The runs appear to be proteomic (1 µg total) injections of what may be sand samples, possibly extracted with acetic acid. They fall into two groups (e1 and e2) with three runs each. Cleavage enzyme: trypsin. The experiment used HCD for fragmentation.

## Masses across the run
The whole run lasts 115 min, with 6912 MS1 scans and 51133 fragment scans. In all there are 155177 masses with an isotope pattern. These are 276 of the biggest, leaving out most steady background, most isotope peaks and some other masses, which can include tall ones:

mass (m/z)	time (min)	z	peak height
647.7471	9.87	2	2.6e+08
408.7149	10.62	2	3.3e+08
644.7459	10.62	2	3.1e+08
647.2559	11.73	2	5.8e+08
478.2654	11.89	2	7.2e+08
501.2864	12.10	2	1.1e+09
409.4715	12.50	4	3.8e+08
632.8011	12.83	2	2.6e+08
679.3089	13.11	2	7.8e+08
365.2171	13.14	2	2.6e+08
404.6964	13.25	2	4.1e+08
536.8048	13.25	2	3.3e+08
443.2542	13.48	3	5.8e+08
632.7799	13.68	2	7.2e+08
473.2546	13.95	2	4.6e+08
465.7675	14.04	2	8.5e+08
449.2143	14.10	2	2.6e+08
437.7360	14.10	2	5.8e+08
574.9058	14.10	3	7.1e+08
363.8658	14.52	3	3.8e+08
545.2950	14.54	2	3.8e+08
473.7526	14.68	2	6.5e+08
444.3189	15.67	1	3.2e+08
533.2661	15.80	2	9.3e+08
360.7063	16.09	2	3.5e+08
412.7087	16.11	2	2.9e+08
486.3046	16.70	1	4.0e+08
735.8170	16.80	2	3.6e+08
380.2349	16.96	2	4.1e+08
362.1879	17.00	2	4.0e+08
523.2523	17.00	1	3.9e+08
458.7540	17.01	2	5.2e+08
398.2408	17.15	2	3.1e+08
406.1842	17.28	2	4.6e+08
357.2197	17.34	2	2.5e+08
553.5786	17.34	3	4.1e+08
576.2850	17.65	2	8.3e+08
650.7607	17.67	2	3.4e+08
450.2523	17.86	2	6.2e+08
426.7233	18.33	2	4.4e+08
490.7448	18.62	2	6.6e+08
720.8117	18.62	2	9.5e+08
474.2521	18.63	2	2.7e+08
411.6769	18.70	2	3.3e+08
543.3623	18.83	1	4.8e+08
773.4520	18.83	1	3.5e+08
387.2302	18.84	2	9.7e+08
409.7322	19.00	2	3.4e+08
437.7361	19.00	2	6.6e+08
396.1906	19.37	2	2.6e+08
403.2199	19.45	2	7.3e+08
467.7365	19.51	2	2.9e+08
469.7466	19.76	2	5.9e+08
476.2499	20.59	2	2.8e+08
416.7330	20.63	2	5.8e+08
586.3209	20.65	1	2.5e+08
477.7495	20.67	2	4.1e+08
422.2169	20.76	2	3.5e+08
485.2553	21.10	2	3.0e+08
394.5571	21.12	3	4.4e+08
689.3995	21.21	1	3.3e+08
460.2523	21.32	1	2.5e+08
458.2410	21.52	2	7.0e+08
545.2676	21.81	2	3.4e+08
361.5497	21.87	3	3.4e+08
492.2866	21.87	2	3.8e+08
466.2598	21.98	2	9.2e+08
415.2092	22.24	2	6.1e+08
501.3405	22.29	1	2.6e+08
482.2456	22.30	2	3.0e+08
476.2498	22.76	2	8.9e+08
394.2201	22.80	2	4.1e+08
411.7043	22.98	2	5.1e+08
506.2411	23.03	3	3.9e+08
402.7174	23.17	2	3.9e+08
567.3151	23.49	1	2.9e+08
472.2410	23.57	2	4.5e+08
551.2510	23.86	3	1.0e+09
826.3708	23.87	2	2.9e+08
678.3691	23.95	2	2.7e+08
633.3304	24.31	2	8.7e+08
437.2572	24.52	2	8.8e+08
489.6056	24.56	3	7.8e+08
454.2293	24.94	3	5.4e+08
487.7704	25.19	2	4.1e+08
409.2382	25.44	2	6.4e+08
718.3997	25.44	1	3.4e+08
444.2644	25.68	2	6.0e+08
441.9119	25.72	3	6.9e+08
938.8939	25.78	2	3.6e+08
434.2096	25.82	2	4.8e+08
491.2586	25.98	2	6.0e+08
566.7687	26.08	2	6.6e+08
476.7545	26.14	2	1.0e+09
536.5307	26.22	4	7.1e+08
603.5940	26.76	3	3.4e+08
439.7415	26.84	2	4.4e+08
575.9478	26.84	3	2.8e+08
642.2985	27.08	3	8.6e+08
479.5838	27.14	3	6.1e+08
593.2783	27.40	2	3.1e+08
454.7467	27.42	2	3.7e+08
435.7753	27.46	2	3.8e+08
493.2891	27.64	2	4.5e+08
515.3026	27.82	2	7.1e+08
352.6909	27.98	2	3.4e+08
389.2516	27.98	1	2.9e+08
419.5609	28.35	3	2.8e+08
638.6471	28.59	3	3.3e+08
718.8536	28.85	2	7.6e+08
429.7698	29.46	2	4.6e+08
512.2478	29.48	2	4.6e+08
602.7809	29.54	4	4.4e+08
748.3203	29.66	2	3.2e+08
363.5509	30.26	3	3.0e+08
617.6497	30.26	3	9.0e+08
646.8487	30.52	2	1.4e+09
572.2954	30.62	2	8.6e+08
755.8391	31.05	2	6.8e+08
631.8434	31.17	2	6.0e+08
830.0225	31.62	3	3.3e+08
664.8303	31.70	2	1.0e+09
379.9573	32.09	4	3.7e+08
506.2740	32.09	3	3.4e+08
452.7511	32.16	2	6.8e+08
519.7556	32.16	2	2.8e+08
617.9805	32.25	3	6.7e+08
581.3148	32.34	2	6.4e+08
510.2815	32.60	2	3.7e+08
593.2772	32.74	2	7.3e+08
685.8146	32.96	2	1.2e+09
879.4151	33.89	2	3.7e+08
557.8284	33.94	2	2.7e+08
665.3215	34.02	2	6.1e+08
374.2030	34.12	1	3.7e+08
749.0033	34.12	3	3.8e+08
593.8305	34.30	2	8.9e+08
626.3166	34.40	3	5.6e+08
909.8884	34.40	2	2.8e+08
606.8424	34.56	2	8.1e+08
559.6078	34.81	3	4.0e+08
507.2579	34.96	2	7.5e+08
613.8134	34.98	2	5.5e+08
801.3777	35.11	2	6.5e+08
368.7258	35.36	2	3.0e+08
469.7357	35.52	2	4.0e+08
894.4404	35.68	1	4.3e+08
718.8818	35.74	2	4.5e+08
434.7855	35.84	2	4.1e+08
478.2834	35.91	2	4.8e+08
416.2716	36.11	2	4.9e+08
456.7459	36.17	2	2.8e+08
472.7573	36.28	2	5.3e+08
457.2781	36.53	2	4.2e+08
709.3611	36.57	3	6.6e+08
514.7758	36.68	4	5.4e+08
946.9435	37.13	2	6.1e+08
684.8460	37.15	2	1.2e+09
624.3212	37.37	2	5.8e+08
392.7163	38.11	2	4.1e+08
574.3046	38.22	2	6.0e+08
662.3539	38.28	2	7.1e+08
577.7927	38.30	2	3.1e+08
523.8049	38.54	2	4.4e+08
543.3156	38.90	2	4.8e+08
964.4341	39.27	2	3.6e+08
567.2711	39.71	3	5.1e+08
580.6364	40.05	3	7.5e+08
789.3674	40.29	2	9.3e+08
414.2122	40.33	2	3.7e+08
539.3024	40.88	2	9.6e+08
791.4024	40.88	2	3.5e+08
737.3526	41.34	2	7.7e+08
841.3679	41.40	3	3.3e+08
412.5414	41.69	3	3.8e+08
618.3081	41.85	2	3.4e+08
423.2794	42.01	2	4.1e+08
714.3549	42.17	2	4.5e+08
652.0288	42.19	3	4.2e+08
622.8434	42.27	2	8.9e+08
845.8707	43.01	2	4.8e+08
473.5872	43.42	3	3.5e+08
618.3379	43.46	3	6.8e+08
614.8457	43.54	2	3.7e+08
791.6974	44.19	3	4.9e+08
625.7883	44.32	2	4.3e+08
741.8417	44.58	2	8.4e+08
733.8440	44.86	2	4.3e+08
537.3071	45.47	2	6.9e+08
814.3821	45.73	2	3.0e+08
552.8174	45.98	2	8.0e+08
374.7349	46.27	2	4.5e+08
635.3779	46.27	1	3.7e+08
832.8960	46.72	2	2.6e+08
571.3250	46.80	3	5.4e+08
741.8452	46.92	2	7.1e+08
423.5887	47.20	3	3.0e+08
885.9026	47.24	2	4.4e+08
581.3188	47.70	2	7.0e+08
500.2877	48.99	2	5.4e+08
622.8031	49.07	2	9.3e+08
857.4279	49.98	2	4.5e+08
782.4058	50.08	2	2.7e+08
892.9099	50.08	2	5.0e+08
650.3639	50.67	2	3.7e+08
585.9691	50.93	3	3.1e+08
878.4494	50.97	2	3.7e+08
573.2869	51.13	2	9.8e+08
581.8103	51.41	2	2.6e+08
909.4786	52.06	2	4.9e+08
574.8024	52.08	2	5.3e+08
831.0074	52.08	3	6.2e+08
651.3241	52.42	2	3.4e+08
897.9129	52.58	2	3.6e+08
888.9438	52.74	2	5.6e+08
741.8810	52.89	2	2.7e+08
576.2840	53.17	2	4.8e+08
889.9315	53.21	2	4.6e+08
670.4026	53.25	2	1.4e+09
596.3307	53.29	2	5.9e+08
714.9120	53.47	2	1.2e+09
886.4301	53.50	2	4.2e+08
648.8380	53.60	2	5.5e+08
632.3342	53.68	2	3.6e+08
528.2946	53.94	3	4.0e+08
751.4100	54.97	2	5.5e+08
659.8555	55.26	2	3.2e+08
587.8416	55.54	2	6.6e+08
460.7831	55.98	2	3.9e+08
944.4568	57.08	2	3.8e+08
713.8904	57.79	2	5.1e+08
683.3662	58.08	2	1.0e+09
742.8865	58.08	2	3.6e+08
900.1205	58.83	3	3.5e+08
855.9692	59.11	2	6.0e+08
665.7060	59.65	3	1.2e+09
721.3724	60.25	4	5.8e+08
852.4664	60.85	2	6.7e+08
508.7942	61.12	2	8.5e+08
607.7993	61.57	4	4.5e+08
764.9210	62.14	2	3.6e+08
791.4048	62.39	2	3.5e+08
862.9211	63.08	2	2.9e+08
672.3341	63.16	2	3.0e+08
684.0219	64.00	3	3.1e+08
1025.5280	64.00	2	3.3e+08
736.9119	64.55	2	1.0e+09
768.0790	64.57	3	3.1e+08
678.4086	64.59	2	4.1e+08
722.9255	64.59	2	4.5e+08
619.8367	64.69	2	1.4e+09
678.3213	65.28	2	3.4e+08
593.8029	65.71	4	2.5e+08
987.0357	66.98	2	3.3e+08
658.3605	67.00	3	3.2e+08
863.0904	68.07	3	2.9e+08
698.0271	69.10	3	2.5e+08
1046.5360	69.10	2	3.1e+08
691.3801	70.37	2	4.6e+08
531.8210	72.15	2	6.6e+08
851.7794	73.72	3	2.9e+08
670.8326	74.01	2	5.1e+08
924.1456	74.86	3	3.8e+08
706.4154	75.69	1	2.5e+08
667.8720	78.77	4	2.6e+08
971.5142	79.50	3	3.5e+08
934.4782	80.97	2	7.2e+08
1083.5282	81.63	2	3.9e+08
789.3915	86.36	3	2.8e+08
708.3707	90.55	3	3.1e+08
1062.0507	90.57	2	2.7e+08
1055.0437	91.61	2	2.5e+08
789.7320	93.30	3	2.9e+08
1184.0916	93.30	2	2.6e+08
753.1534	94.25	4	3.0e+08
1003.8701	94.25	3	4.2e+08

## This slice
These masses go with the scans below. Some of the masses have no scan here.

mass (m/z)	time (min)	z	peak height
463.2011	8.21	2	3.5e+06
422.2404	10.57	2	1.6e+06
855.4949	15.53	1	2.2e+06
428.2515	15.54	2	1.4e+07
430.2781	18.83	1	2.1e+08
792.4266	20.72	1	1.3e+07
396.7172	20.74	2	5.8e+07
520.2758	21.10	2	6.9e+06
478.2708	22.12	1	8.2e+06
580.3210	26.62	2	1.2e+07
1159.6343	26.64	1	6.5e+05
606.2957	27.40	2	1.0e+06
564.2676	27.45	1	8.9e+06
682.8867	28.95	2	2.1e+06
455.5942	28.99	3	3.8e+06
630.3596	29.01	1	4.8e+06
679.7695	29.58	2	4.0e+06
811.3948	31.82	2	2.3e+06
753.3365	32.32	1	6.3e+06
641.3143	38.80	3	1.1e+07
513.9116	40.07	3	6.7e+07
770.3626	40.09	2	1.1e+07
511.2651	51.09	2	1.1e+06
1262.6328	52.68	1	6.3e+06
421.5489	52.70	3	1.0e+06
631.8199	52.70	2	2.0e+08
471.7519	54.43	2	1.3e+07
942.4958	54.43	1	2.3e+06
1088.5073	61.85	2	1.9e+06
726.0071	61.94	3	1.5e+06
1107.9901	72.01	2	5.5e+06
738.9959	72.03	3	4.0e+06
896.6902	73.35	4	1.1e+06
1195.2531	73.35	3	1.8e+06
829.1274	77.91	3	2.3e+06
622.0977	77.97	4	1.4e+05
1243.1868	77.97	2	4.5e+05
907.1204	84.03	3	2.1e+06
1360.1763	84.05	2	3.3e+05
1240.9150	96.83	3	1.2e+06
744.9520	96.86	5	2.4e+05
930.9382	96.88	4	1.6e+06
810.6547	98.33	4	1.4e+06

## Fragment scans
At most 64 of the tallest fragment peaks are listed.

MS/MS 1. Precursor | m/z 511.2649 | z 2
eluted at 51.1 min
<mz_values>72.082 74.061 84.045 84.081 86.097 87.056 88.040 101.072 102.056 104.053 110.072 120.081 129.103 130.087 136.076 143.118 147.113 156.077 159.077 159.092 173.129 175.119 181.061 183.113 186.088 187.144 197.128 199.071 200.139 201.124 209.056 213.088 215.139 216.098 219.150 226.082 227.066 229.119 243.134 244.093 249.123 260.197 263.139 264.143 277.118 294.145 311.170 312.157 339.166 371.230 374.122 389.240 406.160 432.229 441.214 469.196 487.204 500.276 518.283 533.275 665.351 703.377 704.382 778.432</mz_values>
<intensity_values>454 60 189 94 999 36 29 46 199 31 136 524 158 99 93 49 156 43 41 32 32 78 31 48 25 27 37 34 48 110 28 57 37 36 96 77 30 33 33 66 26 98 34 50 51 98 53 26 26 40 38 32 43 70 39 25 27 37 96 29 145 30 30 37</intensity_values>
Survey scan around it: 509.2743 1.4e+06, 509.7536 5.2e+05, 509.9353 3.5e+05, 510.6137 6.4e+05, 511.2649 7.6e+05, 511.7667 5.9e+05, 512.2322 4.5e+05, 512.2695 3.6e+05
Sequence: ENIFEELK
Confidence in the match: high
Other possibilities: none
Matched peaks: 84.045 imm. E-H2O, 84.081 imm. K-NH3, 86.097 imm. L/I, 87.056 imm. N, 102.056 a1, 120.081 imm. F, 129.103 y1-H2O, 130.087 y1-NH3, 147.113 y1, 215.139 internal EL-CO, 216.098 a2, 226.082 b2-H2O, 227.066 b2-NH3, 243.134 internal EL, 244.093 b2, 249.123 internal FE-CO, 260.197 y2, 277.118 internal FE, 339.166 b3-H2O, 371.230 y3-H2O, 389.240 y3, 406.160 internal FEE, 500.276 y4-H2O, 518.283 y4, 665.351 y5, 778.432 y6

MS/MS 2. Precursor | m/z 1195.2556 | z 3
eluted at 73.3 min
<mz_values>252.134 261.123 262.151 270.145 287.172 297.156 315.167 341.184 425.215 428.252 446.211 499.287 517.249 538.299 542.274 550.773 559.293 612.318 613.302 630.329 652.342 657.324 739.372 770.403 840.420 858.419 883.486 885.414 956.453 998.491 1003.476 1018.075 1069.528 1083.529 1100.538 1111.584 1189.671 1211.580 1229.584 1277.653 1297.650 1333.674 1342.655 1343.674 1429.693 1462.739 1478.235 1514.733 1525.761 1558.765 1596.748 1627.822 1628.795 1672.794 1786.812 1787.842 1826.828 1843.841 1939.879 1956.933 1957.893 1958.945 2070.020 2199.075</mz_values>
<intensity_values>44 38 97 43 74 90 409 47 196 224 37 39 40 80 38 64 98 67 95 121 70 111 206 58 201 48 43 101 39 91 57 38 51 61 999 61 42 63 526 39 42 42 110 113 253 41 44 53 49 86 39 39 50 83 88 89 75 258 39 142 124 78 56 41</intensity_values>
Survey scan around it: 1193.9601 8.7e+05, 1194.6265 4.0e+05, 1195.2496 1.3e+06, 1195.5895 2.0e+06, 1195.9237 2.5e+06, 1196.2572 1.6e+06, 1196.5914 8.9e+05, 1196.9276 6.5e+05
Sequence: NSLLMAPMPTASTAQILGNNESIEPYTSNIYSR
Confidence in the match: high
Other possibilities: none
Matched peaks: 252.134 internal PTA-H2O, 261.123 internal PY, 262.151 y2, 270.145 internal PTA, 287.172 a3, 297.156 b3-H2O, 315.167 b3, 425.215 y3, 428.252 b4, 538.299 y4, 550.773 y9++, 559.293 b5, 612.318 b6-H2O, 613.302 b6-NH3, 630.329 b6, 652.342 y5, 739.372 y6, 840.420 y7, 858.419 b8, 885.414 y15-NH3++, 1003.476 y8, 1100.538 y9, 1211.580 y10-H2O, 1229.584 y10, 1342.655 y11, 1429.693 y12, 1514.733 b15, 1627.822 b16, 1672.794 y14, 1786.812 y15, 1826.828 y16-NH3, 1843.841 y16, 1956.933 y17, 2070.020 y18

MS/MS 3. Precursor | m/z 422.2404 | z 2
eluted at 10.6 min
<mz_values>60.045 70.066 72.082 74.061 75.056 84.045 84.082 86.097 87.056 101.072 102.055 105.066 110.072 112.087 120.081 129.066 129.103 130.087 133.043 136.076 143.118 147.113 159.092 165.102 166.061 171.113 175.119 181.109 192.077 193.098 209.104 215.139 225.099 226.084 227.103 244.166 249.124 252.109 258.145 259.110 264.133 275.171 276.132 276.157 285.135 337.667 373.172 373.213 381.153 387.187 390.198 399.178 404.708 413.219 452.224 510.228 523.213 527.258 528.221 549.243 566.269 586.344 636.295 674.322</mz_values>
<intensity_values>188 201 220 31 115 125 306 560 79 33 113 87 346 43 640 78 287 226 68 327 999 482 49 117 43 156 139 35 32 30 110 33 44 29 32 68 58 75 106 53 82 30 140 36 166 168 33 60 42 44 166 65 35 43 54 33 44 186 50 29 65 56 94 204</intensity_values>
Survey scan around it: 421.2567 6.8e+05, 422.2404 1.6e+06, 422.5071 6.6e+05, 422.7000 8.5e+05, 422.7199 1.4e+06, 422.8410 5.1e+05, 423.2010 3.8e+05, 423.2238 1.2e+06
Sequence: no confident match

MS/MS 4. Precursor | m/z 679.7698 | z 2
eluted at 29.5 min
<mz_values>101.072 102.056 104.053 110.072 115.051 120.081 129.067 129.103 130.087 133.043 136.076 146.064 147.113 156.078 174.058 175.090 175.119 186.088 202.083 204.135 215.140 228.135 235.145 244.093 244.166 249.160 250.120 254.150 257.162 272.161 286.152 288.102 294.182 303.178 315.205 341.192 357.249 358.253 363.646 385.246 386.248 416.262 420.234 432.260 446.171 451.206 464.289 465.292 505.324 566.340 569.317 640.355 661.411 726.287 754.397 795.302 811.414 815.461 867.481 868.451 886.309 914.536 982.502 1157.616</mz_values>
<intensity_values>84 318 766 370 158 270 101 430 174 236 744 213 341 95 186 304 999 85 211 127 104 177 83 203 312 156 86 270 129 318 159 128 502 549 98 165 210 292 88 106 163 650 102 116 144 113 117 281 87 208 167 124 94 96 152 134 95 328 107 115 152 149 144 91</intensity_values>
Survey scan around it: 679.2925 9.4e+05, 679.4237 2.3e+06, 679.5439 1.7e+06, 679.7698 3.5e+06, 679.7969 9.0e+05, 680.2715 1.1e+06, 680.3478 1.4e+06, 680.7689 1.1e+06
Sequence: unidentified
Several fragments fit a peptide of similar m/z: NDHSTNGC(cam)IAGGVEC(cam)C(cam)DLNAHSVAR/4 at m/z 679.29, with 175.119 y1, 432.260 y4, 569.317 y5, 640.355 y6, 754.397 y7, 867.481 y8, 886.309 b8, 982.502 y9

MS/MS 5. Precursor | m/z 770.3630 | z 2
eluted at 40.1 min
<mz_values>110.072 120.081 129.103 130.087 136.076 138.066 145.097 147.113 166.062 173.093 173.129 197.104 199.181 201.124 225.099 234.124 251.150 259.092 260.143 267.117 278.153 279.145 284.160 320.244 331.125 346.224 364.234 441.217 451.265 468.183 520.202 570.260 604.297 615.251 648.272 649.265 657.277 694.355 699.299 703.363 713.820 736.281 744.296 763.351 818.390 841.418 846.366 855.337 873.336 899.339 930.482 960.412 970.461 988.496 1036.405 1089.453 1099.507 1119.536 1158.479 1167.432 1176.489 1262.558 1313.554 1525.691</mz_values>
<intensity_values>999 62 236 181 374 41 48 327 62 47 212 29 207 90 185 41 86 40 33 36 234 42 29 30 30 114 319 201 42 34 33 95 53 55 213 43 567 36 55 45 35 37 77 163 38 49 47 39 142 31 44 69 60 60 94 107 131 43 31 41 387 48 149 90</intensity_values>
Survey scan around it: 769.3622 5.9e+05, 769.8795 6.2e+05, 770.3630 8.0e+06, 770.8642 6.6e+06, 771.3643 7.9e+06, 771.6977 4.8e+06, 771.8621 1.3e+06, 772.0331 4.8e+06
Sequence: LIHSENFEEYMK
Confidence in the match: high
Other possibilities: none
Matched peaks: 110.072 imm. H, 120.081 imm. F, 129.103 y1-H2O, 130.087 y1-NH3, 136.076 imm. Y, 147.113 y1, 197.104 internal HS-CO, 199.181 a2, 225.099 internal HS, 251.150 internal IH, 259.092 internal EE, 260.143 y2-H2O, 278.153 y2, 331.125 internal SEN, 346.224 b3-H2O, 364.234 b3, 441.217 y3, 451.265 b4, 468.183 internal HSEN, 520.202 internal ENFE, 570.260 y4, 648.272 y10-H2O++, 657.277 y10++, 694.355 b6, 699.299 y5, 713.820 y11++, 841.418 b7, 846.366 y6, 960.412 y7, 970.461 b8, 1089.453 y8, 1099.507 b9, 1158.479 y9-H2O, 1176.489 y9, 1262.558 b10, 1313.554 y10

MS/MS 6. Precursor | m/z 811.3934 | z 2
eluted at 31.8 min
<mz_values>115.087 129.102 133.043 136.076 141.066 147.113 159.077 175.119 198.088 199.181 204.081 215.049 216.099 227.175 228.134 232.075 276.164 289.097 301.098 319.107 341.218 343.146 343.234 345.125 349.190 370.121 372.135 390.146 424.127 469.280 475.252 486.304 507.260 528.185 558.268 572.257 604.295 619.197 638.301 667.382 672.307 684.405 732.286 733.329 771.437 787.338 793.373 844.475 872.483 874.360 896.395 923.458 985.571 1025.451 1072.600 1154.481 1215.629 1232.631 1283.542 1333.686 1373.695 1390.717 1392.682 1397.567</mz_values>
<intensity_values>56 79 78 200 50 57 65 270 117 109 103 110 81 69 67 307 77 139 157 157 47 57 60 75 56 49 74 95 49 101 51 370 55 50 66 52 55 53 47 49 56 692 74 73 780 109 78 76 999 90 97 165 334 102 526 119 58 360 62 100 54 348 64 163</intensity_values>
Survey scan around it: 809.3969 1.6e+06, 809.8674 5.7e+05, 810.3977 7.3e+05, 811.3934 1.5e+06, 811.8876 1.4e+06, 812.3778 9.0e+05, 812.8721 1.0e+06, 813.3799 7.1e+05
Sequence: AC(cam)GTC(cam)SLTSPTPLTR
Confidence in the match: high
Other possibilities: none
Matched peaks: 133.043 imm. C(cam), 141.066 internal GT-H2O, 159.077 internal GT, 175.119 y1, 204.081 a2, 232.075 b2, 276.164 y2, 289.097 b3, 301.098 internal C(cam)GT-H2O, 319.107 internal C(cam)GT, 372.135 b4-H2O, 390.146 b4, 469.280 y4-NH3, 486.304 y4, 619.197 b6-H2O, 667.382 y6-NH3, 684.405 y6, 732.286 b7-H2O, 771.437 y7, 872.483 y8, 985.571 y9, 1072.600 y10, 1232.631 y11, 1333.686 y12

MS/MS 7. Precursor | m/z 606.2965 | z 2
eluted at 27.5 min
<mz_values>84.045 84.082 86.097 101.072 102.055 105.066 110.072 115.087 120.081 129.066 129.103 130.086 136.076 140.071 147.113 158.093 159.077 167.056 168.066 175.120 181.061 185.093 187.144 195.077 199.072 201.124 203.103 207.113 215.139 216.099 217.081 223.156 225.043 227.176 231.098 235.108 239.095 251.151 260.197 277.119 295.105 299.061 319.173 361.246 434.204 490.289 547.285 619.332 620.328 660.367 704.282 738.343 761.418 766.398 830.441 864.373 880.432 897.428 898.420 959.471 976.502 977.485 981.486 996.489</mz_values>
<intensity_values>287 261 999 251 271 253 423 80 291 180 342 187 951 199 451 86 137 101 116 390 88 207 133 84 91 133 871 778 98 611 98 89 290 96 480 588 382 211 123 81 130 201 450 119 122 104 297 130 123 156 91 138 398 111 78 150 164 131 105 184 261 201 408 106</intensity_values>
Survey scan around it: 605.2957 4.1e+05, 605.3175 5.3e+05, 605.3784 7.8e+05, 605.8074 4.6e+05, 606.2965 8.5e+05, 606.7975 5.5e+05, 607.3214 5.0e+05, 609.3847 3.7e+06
Sequence: TETNFEETIK
Confidence in the match: high
Other possibilities: none
Matched peaks: 84.045 imm. E-H2O, 84.082 imm. K-NH3, 86.097 imm. L/I, 102.055 imm. E, 120.081 imm. F, 129.103 y1-H2O, 130.086 y1-NH3, 147.113 y1, 203.103 a2, 231.098 b2, 260.197 y2, 361.246 y3, 490.289 y4, 619.332 y5, 704.282 b6-H2O, 766.398 y6, 880.432 y7, 981.486 y8

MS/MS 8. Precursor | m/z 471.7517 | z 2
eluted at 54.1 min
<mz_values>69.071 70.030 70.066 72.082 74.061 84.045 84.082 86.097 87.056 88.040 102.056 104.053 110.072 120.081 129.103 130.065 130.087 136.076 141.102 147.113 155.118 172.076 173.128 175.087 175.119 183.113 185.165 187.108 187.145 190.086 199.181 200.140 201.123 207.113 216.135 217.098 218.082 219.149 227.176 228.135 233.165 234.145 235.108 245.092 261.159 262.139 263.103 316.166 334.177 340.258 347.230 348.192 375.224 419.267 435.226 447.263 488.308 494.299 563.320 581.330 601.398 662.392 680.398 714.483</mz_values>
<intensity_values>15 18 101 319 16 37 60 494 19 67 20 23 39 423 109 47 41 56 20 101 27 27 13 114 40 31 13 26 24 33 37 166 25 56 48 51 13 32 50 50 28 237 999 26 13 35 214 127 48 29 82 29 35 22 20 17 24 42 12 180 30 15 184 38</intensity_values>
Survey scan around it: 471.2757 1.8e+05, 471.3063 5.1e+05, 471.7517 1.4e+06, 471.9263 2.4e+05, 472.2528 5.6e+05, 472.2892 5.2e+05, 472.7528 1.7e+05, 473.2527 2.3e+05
Sequence: DFVSFISK
Confidence in the match: high
Other possibilities: none
Matched peaks: 72.082 imm. V, 84.082 imm. K-NH3, 86.097 imm. L/I, 88.040 a1, 120.081 imm. F, 129.103 y1-H2O, 130.087 y1-NH3, 147.113 y1, 173.128 internal IS-CO, 183.113 internal IS-H2O, 187.108 internal VS, 201.123 internal IS, 216.135 y2-H2O, 233.165 internal FI-CO, 234.145 y2, 235.108 a2, 245.092 b2-H2O, 261.159 internal FI, 263.103 b2, 334.177 a3, 347.230 y3, 348.192 internal SFI, 435.226 internal SFIS, 447.263 internal VSFI, 494.299 y4, 563.320 y5-H2O, 581.330 y5, 662.392 y6-H2O, 680.398 y6

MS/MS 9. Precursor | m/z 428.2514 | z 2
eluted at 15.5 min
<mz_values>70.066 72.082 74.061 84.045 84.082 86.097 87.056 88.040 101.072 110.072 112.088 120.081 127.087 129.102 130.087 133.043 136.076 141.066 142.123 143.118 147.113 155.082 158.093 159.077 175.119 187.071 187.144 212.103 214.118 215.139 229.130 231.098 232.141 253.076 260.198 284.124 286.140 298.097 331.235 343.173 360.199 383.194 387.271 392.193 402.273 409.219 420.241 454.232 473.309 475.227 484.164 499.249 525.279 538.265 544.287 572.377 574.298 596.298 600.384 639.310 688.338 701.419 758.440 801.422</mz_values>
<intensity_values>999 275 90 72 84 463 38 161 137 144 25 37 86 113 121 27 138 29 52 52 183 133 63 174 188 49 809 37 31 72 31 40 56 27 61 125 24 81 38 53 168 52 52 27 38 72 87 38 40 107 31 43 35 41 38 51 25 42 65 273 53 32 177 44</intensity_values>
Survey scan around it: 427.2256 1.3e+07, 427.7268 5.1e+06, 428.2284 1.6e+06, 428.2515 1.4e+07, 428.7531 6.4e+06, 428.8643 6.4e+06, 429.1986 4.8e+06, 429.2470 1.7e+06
Sequence: PGEVAAAIK
Confidence in the match: high
Other possibilities: none
Matched peaks: 70.066 imm. P, 72.082 imm. V, 84.045 imm. E-H2O, 84.082 imm. K-NH3, 86.097 imm. L/I, 127.087 a2, 129.102 y1-H2O, 130.087 y1-NH3, 147.113 y1, 155.082 b2, 159.077 internal GE-CO, 187.071 internal GE, 214.118 internal AAA, 260.198 y2, 284.124 b3, 286.140 internal GEV, 331.235 y3, 383.194 b4, 402.273 y4, 454.232 b5, 473.309 y5, 572.377 y6, 596.298 b7, 701.419 y7, 758.440 y8

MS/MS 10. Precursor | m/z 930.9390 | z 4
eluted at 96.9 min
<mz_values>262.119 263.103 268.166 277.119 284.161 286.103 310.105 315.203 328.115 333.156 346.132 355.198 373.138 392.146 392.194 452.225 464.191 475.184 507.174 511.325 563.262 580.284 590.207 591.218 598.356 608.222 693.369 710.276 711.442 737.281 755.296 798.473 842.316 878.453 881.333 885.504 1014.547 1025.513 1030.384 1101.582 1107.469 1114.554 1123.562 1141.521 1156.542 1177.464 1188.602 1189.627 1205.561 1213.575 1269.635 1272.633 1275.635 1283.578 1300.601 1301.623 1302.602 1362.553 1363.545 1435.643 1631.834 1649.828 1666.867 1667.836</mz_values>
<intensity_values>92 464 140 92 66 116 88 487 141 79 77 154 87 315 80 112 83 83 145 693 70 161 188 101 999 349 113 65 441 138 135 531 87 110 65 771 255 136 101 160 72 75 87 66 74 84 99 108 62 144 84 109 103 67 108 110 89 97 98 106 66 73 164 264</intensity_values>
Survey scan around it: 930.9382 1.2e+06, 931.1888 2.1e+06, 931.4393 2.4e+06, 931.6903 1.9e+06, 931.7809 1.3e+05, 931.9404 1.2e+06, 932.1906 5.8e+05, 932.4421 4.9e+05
Sequence: DFEDTFSGMFNAIQNTHVPFFSSSESSLSPVAPK
Confidence in the match: high
Other possibilities: none
Matched peaks: 262.119 internal FN, 263.103 b2, 268.166 internal PVA, 277.119 internal FE, 284.161 internal SPV, 315.203 y3, 333.156 internal FNA, 355.198 internal SPVA, 392.146 b3, 452.225 internal NTHV, 507.174 b4, 511.325 y5, 590.207 b5-H2O, 598.356 y6, 608.222 b5, 711.442 y7, 737.281 b6-H2O, 755.296 b6, 798.473 y8, 842.316 b7, 881.333 b8-H2O, 885.504 y9, 1014.547 y10, 1030.384 b9, 1101.582 y11, 1114.554 y21-H2O++, 1123.562 y21++, 1177.464 b10, 1188.602 y12, 1272.633 y24++, 1275.635 y13, 1649.828 y16-NH3

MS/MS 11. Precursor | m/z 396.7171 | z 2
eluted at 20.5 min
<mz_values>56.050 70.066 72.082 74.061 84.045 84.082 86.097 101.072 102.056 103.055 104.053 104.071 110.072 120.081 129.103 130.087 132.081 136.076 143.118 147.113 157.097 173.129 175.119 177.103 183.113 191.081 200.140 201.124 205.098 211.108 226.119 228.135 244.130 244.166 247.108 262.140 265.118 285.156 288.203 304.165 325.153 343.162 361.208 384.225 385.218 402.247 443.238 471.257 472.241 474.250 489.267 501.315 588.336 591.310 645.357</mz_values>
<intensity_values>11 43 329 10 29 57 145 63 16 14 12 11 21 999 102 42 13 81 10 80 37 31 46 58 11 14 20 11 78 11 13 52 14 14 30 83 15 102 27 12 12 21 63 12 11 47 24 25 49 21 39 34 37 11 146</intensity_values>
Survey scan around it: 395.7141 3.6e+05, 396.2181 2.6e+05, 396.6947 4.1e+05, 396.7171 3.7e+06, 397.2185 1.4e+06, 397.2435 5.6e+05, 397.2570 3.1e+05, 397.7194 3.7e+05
Sequence: FGVQVDK
Confidence in the match: high
Other possibilities: none
Matched peaks: 72.082 imm. V, 84.045 imm. Q-NH3, 84.082 imm. K-NH3, 101.072 imm. Q, 120.081 imm. F, 129.103 y1-H2O, 130.087 y1-NH3, 147.113 y1, 157.097 internal GV, 177.103 a2, 200.140 internal VQ-CO, 205.098 b2, 228.135 internal VQ, 244.130 y2-H2O, 262.140 y2, 285.156 internal GVQ, 304.165 b3, 343.162 internal QVD, 361.208 y3, 384.225 internal GVQV, 471.257 y4-H2O, 472.241 y4-NH3, 489.267 y4, 588.336 y5, 645.357 y6

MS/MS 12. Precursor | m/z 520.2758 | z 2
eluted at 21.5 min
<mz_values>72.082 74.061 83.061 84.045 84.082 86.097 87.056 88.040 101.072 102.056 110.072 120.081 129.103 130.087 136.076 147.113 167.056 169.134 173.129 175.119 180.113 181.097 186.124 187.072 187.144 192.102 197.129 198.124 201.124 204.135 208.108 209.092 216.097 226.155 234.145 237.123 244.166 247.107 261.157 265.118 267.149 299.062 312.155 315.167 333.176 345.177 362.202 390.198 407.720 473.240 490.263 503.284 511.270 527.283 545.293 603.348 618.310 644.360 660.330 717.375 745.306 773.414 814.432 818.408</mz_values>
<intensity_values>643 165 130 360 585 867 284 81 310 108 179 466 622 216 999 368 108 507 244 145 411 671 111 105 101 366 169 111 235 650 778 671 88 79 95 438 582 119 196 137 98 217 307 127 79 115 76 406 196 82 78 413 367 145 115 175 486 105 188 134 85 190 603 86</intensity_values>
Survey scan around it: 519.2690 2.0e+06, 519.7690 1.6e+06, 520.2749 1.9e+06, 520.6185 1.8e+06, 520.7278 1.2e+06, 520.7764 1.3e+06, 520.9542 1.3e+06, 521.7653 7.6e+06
Sequence: QPPVDLGEGK
Confidence in the match: high
Other possibilities: none
Matched peaks: 72.082 imm. V, 84.045 imm. E-H2O, 84.082 imm. K-NH3, 86.097 imm. L/I, 88.040 imm. D, 101.072 a1, 102.056 imm. E, 129.103 y1-H2O, 130.087 y1-NH3, 147.113 y1, 169.134 internal PV-CO, 186.124 y2-H2O, 187.072 internal GE, 197.129 internal PV, 198.124 a2, 204.135 y2, 208.108 b2-H2O, 209.092 b2-NH3, 312.155 internal PVD, 315.167 y3-H2O, 333.176 y3, 390.198 y4, 407.720 y8++, 503.284 y5, 511.270 parent-H2O++, 618.310 y6, 717.375 y7, 814.432 y8, 818.408 b8-H2O

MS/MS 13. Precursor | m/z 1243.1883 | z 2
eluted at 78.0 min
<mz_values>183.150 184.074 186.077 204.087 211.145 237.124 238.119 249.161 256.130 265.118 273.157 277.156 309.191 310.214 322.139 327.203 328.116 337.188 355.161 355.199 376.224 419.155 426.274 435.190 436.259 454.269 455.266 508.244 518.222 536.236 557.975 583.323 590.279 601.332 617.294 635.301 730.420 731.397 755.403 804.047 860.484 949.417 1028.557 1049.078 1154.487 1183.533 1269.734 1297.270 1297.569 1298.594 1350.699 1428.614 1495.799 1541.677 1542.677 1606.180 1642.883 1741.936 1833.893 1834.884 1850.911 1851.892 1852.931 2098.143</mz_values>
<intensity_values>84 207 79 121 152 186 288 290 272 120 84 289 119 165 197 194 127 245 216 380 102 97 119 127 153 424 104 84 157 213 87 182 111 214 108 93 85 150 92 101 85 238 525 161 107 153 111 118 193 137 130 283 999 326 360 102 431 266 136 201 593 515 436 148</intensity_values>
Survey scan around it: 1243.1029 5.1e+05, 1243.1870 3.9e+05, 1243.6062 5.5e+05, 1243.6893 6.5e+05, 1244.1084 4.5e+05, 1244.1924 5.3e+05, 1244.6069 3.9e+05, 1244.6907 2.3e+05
Sequence: YILPGTVVFPEQLPTVEDVQLK
Confidence in the match: fairly high
Other possibilities: none
Matched peaks: 238.119 internal PGT-H2O, 249.161 a2, 256.130 internal PGT, 277.156 b2, 355.161 internal PEQ, 355.199 internal PGTV, 454.269 internal PGTVV, 601.332 internal PGTVVF, 731.397 y6, 1028.557 y9, 1495.799 y13, 1642.883 y14, 1741.936 y15, 2098.143 b19

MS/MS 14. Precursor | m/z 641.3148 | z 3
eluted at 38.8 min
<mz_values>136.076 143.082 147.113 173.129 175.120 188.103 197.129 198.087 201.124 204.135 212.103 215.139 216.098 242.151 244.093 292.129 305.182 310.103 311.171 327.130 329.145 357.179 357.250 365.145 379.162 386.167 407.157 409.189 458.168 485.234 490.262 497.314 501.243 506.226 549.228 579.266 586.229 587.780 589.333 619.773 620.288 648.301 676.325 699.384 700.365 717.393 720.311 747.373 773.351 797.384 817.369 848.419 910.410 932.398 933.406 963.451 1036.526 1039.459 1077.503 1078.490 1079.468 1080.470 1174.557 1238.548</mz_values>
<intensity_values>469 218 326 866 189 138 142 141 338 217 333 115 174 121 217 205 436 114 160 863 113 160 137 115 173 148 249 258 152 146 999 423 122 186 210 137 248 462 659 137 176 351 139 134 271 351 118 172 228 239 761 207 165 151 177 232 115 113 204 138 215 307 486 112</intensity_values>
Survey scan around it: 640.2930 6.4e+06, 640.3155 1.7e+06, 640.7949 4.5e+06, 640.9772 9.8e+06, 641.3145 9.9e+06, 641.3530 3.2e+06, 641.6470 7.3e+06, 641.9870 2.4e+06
Sequence: NTILEIAQEHGQSPNDR
Confidence in the match: fairly high
Other possibilities: none
Matched peaks: 175.120 y1, 188.103 a2, 198.087 b2-H2O, 216.098 b2, 311.171 b3-H2O, 501.243 y4, 619.773 y11++, 676.325 y12++, 773.351 y7, 797.384 y14++, 910.410 y8, 1039.459 y9, 1238.548 y11
Probable second peptide in the scan: AAVDAGYVPNDMQVGQTGK/3 at m/z 640.98, with 143.082 b2, 147.113 y1, 204.135 y2, 242.151 b3, 305.182 y3, 357.179 b4, 485.234 b6, 490.262 y5, 589.333 y6, 648.301 b7, 717.393 y7, 963.451 y9, 1077.503 y10, 1174.557 y11

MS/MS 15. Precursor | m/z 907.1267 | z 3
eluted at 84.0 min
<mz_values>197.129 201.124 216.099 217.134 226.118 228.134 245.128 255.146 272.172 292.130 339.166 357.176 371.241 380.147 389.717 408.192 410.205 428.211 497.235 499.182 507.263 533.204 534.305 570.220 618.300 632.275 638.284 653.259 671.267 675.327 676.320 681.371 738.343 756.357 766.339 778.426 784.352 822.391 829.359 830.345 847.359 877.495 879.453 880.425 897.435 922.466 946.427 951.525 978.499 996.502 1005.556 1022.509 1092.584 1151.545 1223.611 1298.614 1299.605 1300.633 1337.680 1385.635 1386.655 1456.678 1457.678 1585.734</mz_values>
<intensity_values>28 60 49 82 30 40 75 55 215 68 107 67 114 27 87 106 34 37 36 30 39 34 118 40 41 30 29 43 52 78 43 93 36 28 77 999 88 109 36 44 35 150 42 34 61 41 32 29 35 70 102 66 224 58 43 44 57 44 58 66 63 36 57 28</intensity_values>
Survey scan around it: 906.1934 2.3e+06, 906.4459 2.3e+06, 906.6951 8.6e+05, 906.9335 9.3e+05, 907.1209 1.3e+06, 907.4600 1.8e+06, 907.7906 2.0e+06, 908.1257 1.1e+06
Sequence: AGYYDTILVVGTENMSQVPFYVPR
Confidence in the match: fairly high
Other possibilities: none
Matched peaks: 197.129 internal VP, 216.099 internal SQ, 217.134 internal PF-CO, 228.134 internal QV, 245.128 internal PF, 255.146 y2-NH3, 272.172 y2, 292.130 b3, 371.241 y3, 380.147 internal YDT, 389.717 y6++, 408.192 internal PFY, 410.205 internal FYV, 499.182 internal GYYD, 507.263 internal VPFY, 534.305 y4, 570.220 b5, 653.259 b6-H2O, 671.267 b6, 681.371 y5, 756.357 a7, 766.339 b7-H2O, 778.426 y6, 784.352 b7, 877.495 y7, 897.435 b8, 978.499 b9-H2O, 996.502 b9, 1005.556 y8, 1092.584 y9, 1337.680 y11
Probable second peptide in the scan: EVQASFETVFGGNWNK/2 at m/z 906.93, with 357.176 b3, 428.211 b4, 618.300 y5, 822.391 y7, 1022.509 y9, 1151.545 y10, 1298.614 y11, 1456.678 y13

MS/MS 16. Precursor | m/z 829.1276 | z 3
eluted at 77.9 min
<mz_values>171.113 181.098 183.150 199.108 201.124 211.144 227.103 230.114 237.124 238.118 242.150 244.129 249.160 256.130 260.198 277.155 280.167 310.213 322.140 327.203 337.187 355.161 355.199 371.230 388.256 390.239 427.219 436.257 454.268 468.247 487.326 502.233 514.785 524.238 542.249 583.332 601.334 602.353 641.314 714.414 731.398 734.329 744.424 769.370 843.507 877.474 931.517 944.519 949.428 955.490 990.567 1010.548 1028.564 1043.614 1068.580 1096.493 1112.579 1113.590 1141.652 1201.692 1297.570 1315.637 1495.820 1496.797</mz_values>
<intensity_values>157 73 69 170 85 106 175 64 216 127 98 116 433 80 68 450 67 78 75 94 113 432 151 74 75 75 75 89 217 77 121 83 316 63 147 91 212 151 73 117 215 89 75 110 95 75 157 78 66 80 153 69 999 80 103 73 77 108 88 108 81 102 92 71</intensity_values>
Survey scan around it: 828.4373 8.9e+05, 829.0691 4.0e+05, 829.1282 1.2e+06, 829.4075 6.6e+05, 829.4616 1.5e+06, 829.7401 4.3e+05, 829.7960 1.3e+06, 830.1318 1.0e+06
Same neutral mass as scan 13, in a different charge state and at about the same time. The peaks in common include that scan's b2, y6, y9 and y13.
Sequence: YILPGTVVFPEQLPTVEDVQLK
Confidence in the match: high
Other possibilities: none
Matched peaks: 171.113 internal PT-CO, 181.098 internal PT-H2O, 183.150 internal LP-CO, 199.108 internal PT, 201.124 internal TV, 211.144 internal LP, 227.103 internal PE, 238.118 internal PGT-H2O, 242.150 internal QL, 249.160 a2, 256.130 internal PGT, 260.198 y2, 277.155 b2, 355.161 internal PEQ, 355.199 internal PGTV, 371.230 y3-NH3, 388.256 y3, 390.239 b3, 427.219 internal PTVE, 454.268 internal PGTVV, 468.247 internal PEQL, 487.326 y4, 502.233 internal FPEQ, 514.785 y9++, 542.249 internal PTVED, 601.334 internal PGTVVF, 602.353 y5, 641.314 internal PTVEDV, 731.398 y6, 744.424 b7, 843.507 b8, 931.517 y8, 990.567 b9, 1010.548 y9-H2O, 1028.564 y9, 1141.652 y10, 1495.820 y13
Probable second peptide in the scan: TYGVDVPLVLMNSFNTNEDTQK/3 at m/z 829.07, with 322.140 b3, 734.329 y6, 949.428 y8, 1096.493 y9, 1297.570 y11

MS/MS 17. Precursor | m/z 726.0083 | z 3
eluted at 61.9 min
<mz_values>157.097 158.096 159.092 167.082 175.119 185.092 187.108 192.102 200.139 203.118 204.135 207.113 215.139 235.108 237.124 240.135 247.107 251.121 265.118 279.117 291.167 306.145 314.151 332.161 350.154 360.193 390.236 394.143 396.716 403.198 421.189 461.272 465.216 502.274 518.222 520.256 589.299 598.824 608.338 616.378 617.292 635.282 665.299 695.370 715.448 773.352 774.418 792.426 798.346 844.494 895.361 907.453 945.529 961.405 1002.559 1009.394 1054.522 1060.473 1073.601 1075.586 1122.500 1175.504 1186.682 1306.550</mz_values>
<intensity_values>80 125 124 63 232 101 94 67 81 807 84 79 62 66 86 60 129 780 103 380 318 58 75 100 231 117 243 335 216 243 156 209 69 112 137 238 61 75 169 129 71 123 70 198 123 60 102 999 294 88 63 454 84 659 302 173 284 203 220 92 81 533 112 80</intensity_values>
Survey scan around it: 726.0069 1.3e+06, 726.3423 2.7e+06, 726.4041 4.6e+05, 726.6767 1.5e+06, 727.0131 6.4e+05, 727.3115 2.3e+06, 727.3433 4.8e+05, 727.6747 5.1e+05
Sequence: FMAASSQDGNLFDPSFAVSGK
Confidence in the match: high
Other possibilities: none
Matched peaks: 157.097 internal PS-CO, 167.082 internal PS-H2O, 185.092 internal PS, 187.108 y2-NH3, 204.135 y2, 207.113 internal SF-CO, 235.108 internal SF, 251.121 a2, 279.117 b2, 291.167 y3, 306.145 internal SFA, 314.151 internal PSF-H2O, 332.161 internal PSF, 350.154 b3, 390.236 y4, 396.716 y8++, 403.198 internal PSFA, 421.189 b4, 461.272 y5, 589.299 internal PSFAVS, 608.338 y6, 695.370 y7, 774.418 y8-H2O, 792.426 y8, 895.361 b9, 907.453 y9, 1009.394 b10, 1054.522 y10, 1122.500 b11

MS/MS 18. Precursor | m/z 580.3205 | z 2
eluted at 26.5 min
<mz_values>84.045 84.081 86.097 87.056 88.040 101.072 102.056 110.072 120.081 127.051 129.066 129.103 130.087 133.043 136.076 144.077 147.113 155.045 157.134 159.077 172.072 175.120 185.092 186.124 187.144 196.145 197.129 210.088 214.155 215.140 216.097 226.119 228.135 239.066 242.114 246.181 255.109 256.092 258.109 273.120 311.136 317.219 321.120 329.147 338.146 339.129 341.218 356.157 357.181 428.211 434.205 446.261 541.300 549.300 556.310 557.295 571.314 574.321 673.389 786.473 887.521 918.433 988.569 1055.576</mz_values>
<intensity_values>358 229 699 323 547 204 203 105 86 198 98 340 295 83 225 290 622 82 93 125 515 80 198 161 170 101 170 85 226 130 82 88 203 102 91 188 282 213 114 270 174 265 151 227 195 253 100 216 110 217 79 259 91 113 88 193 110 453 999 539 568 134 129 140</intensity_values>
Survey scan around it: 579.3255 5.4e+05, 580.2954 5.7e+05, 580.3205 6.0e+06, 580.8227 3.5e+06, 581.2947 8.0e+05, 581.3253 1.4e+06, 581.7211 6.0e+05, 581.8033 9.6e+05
Sequence: NGTTLVQEAVK
Confidence in the match: high
Other possibilities: none
Matched peaks: 84.045 imm. E-H2O, 84.081 imm. K-NH3, 86.097 imm. L/I, 87.056 a1, 101.072 imm. Q, 102.056 imm. E, 129.103 y1-H2O, 130.087 y1-NH3, 144.077 a2, 147.113 y1, 155.045 b2-NH3, 159.077 internal GT, 172.072 b2, 187.144 internal TL-CO, 197.129 internal TL-H2O, 215.140 internal TL, 228.135 internal VQ, 246.181 y2, 255.109 b3-H2O, 256.092 b3-NH3, 258.109 internal QE, 273.120 b3, 311.136 internal QEA-H2O, 317.219 y3, 329.147 internal QEA, 341.218 internal LVQ, 356.157 b4-H2O, 446.261 y4, 556.310 y5-H2O, 557.295 y5-NH3, 571.314 parent-H2O++, 574.321 y5, 673.389 y6, 786.473 y7, 887.521 y8, 988.569 y9

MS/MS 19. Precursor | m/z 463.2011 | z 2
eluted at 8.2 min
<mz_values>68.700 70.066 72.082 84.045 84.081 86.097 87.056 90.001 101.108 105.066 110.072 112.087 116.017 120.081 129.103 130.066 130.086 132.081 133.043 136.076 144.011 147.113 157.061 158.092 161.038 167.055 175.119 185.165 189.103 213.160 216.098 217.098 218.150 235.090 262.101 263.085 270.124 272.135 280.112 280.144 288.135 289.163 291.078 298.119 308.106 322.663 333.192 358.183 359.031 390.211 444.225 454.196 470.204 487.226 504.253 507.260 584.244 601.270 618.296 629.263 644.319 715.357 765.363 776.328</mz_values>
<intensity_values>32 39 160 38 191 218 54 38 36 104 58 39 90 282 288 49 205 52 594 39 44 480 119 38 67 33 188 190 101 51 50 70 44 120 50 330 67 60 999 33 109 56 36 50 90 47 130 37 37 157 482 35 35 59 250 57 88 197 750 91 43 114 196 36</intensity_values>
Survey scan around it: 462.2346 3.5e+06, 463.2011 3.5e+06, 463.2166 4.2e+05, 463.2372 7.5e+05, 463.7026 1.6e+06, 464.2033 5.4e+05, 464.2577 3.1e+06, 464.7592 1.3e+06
Sequence: C(cam)FNNTNR
Confidence in the match: high
Other possibilities: none
Matched peaks: 87.056 imm. N, 112.087 imm. R-NH3, 120.081 imm. F, 133.043 a1, 158.092 y1-NH3, 175.119 y1, 216.098 internal NT, 272.135 y2-NH3, 280.112 a2, 289.163 y2, 308.106 b2, 390.211 y3, 454.196 parent-H2O++, 487.226 y4-NH3, 504.253 y4, 601.270 y5-NH3, 618.296 y5, 765.363 y6

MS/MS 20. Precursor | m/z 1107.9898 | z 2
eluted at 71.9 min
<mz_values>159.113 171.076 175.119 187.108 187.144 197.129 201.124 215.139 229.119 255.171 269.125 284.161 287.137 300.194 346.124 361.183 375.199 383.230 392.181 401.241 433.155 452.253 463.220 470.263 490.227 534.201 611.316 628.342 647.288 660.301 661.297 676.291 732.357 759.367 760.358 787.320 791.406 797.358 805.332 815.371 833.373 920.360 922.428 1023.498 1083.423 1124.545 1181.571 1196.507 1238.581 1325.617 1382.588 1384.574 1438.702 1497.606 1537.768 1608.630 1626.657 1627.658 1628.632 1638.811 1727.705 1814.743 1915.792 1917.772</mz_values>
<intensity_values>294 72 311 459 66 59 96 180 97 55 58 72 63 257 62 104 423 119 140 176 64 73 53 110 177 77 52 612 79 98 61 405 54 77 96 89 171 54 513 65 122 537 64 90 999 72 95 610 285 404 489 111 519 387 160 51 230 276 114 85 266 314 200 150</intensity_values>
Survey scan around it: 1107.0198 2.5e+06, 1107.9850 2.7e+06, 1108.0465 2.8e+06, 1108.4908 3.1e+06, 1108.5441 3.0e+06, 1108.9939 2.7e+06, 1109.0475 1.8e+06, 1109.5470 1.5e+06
Sequence: SVLTSTEDWLYDEGEDAER
Confidence in the match: high
Other possibilities: none
Matched peaks: 159.113 a2, 175.119 y1, 187.108 b2, 187.144 internal LT-CO, 197.129 internal LT-H2O, 215.139 internal LT, 287.137 y2-NH3, 300.194 b3, 346.124 internal TED, 375.199 y3, 383.230 b4-H2O, 401.241 b4, 433.155 internal STED, 470.263 b5-H2O, 490.227 y4, 676.291 y6, 787.320 y7-H2O, 805.332 y7, 815.371 b8-H2O, 920.360 y8, 1083.423 y9, 1196.507 y10, 1382.588 y11, 1497.606 y12, 1626.657 y13, 1627.658 y13 iso1, 1727.705 y14, 1814.743 y15, 1915.792 y16
Probable second peptide in the scan: DLYANTVLSGGTTMYPGIADR/2 at m/z 1108.04, with 229.119 b2, 361.183 y3, 392.181 b3, 463.220 b4, 628.342 y6, 791.406 y7, 1023.498 y9, 1124.545 y10, 1181.571 y11, 1238.581 y12, 1325.617 y13, 1438.702 y14, 1537.768 y15, 1638.811 y16

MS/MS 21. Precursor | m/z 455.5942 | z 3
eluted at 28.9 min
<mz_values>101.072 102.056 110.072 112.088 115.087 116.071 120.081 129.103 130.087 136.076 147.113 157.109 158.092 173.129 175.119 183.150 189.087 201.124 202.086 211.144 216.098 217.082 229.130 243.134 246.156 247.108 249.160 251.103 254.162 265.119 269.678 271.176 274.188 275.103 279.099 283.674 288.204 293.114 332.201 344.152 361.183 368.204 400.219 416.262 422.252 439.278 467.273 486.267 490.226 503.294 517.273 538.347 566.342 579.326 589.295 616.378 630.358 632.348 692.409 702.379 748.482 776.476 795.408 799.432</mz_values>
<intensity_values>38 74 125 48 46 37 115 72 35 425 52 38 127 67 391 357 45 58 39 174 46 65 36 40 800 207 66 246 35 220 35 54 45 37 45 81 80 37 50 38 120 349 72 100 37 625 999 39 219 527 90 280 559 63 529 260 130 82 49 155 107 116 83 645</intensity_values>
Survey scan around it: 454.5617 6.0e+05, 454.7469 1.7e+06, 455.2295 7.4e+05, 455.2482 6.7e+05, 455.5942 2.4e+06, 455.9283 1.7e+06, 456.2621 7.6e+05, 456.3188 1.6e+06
Sequence: RPNVVPIVEDAR
Confidence in the match: high
Other possibilities: none
Matched peaks: 102.056 imm. E, 112.088 imm. R-NH3, 157.109 y1-H2O, 158.092 y1-NH3, 175.119 y1, 183.150 internal PI-CO, 211.144 internal PI, 229.130 y2-NH3, 246.156 y2, 254.162 b2, 283.674 b5++, 332.201 b6++, 361.183 y3, 368.204 b3, 400.219 y7++, 439.278 a4, 467.273 b4, 490.226 y4, 538.347 a5, 566.342 b5, 589.295 y5, 702.379 y6, 748.482 a7, 776.476 b7, 799.432 y7

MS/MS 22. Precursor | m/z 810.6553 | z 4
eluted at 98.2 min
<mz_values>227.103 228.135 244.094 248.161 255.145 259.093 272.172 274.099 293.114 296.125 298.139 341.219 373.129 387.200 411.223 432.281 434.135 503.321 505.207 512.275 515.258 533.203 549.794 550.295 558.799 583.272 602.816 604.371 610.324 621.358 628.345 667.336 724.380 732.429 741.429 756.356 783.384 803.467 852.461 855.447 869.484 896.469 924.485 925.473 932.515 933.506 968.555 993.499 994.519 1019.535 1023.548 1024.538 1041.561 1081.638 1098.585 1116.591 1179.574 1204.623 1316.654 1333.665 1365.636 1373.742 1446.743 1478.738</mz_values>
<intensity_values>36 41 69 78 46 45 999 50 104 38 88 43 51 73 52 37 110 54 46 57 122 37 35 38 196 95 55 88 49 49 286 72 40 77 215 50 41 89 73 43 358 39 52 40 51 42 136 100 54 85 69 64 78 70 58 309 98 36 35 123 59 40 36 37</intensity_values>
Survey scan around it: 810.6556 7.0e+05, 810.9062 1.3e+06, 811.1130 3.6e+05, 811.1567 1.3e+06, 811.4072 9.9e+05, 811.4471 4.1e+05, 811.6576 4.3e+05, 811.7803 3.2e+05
Sequence: GGEEPLPEAIWWLLC(cam)TGDVPSEAQTAAITK
Confidence in the match: high
Other possibilities: none
Matched peaks: 244.094 b3, 248.161 y2, 298.139 internal PEA, 373.129 b4, 411.223 internal LPEA, 432.281 y4, 434.135 internal C(cam)TGD, 503.321 y5, 549.794 y11-H2O++, 550.295 y11-NH3++, 558.799 y11++, 583.272 b6, 604.371 y6, 732.429 y7, 783.384 internal PEAIWW, 803.467 y8, 932.515 y9, 993.499 b10, 1019.535 y10, 1098.585 y11-H2O, 1116.591 y11, 1179.574 b11, 1365.636 b12, 1478.738 b13

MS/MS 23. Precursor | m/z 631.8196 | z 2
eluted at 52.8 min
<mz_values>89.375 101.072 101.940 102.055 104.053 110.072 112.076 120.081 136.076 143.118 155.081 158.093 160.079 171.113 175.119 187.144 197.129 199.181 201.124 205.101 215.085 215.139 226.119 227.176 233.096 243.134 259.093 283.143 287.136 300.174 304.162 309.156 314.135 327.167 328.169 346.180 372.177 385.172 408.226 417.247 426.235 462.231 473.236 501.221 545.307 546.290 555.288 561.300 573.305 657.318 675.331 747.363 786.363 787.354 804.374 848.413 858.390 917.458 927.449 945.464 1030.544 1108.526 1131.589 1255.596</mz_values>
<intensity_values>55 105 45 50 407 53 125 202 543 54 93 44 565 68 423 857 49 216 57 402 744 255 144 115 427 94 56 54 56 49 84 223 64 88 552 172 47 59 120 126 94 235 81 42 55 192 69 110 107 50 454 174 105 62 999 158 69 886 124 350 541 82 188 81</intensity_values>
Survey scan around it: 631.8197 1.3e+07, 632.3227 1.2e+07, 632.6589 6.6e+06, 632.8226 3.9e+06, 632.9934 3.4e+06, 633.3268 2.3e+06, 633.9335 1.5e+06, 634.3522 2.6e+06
Sequence: MTLLEEELER
Confidence in the match: high
Other possibilities: none
Matched peaks: 102.055 imm. E, 104.053 imm. M, 158.093 y1-NH3, 175.119 y1, 187.144 internal TL-CO, 197.129 internal TL-H2O, 199.181 internal LL-CO, 205.101 a2, 215.085 b2-H2O, 215.139 internal TL, 227.176 internal LL, 233.096 b2, 243.134 internal LE, 259.093 internal EE, 287.136 y2-NH3, 304.162 y2, 328.169 b3-H2O, 346.180 b3, 372.177 internal LEE, 417.247 y3, 501.221 internal LEEE, 546.290 y4, 657.318 y5-H2O, 675.331 y5, 786.363 y6-H2O, 787.354 y6-NH3, 804.374 y6, 917.458 y7, 1030.544 y8, 1131.589 y9

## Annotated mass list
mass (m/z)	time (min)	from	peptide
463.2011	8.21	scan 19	C(cam)FNNTNR
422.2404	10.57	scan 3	unknown
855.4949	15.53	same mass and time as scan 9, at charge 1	PGEVAAAIK
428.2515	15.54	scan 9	PGEVAAAIK
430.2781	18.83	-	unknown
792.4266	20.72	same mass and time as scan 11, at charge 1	FGVQVDK
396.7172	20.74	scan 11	FGVQVDK
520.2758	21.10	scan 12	QPPVDLGEGK
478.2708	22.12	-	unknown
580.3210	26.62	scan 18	NGTTLVQEAVK
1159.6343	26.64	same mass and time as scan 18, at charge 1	NGTTLVQEAVK
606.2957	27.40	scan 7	TETNFEETIK
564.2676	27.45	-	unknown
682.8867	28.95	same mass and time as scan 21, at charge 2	RPNVVPIVEDAR
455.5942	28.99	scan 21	RPNVVPIVEDAR
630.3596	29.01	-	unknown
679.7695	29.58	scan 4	unknown
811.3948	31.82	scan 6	AC(cam)GTC(cam)SLTSPTPLTR
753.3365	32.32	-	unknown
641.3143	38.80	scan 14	NTILEIAQEHGQSPNDR
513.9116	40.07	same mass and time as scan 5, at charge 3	LIHSENFEEYMK
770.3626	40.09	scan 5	LIHSENFEEYMK
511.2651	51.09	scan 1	ENIFEELK
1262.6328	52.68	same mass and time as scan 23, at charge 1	MTLLEEELER
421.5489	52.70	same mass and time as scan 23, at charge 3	MTLLEEELER
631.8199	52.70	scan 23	MTLLEEELER
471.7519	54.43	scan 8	DFVSFISK
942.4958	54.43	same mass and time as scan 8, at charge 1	DFVSFISK
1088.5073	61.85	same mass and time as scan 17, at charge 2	FMAASSQDGNLFDPSFAVSGK
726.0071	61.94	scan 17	FMAASSQDGNLFDPSFAVSGK
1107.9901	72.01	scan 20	SVLTSTEDWLYDEGEDAER
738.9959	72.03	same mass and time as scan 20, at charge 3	SVLTSTEDWLYDEGEDAER
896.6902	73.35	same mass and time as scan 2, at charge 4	NSLLMAPMPTASTAQILGNNESIEPYTSNIYSR
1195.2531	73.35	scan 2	NSLLMAPMPTASTAQILGNNESIEPYTSNIYSR
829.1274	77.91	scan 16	YILPGTVVFPEQLPTVEDVQLK
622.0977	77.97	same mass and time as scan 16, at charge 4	YILPGTVVFPEQLPTVEDVQLK
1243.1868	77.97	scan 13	YILPGTVVFPEQLPTVEDVQLK
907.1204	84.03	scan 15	AGYYDTILVVGTENMSQVPFYVPR
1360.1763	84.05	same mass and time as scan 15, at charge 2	AGYYDTILVVGTENMSQVPFYVPR
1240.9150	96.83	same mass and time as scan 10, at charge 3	DFEDTFSGMFNAIQNTHVPFFSSSESSLSPVAPK
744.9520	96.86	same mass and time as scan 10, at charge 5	DFEDTFSGMFNAIQNTHVPFFSSSESSLSPVAPK
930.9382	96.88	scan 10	DFEDTFSGMFNAIQNTHVPFFSSSESSLSPVAPK
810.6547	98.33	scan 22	GGEEPLPEAIWWLLC(cam)TGDVPSEAQTAAITK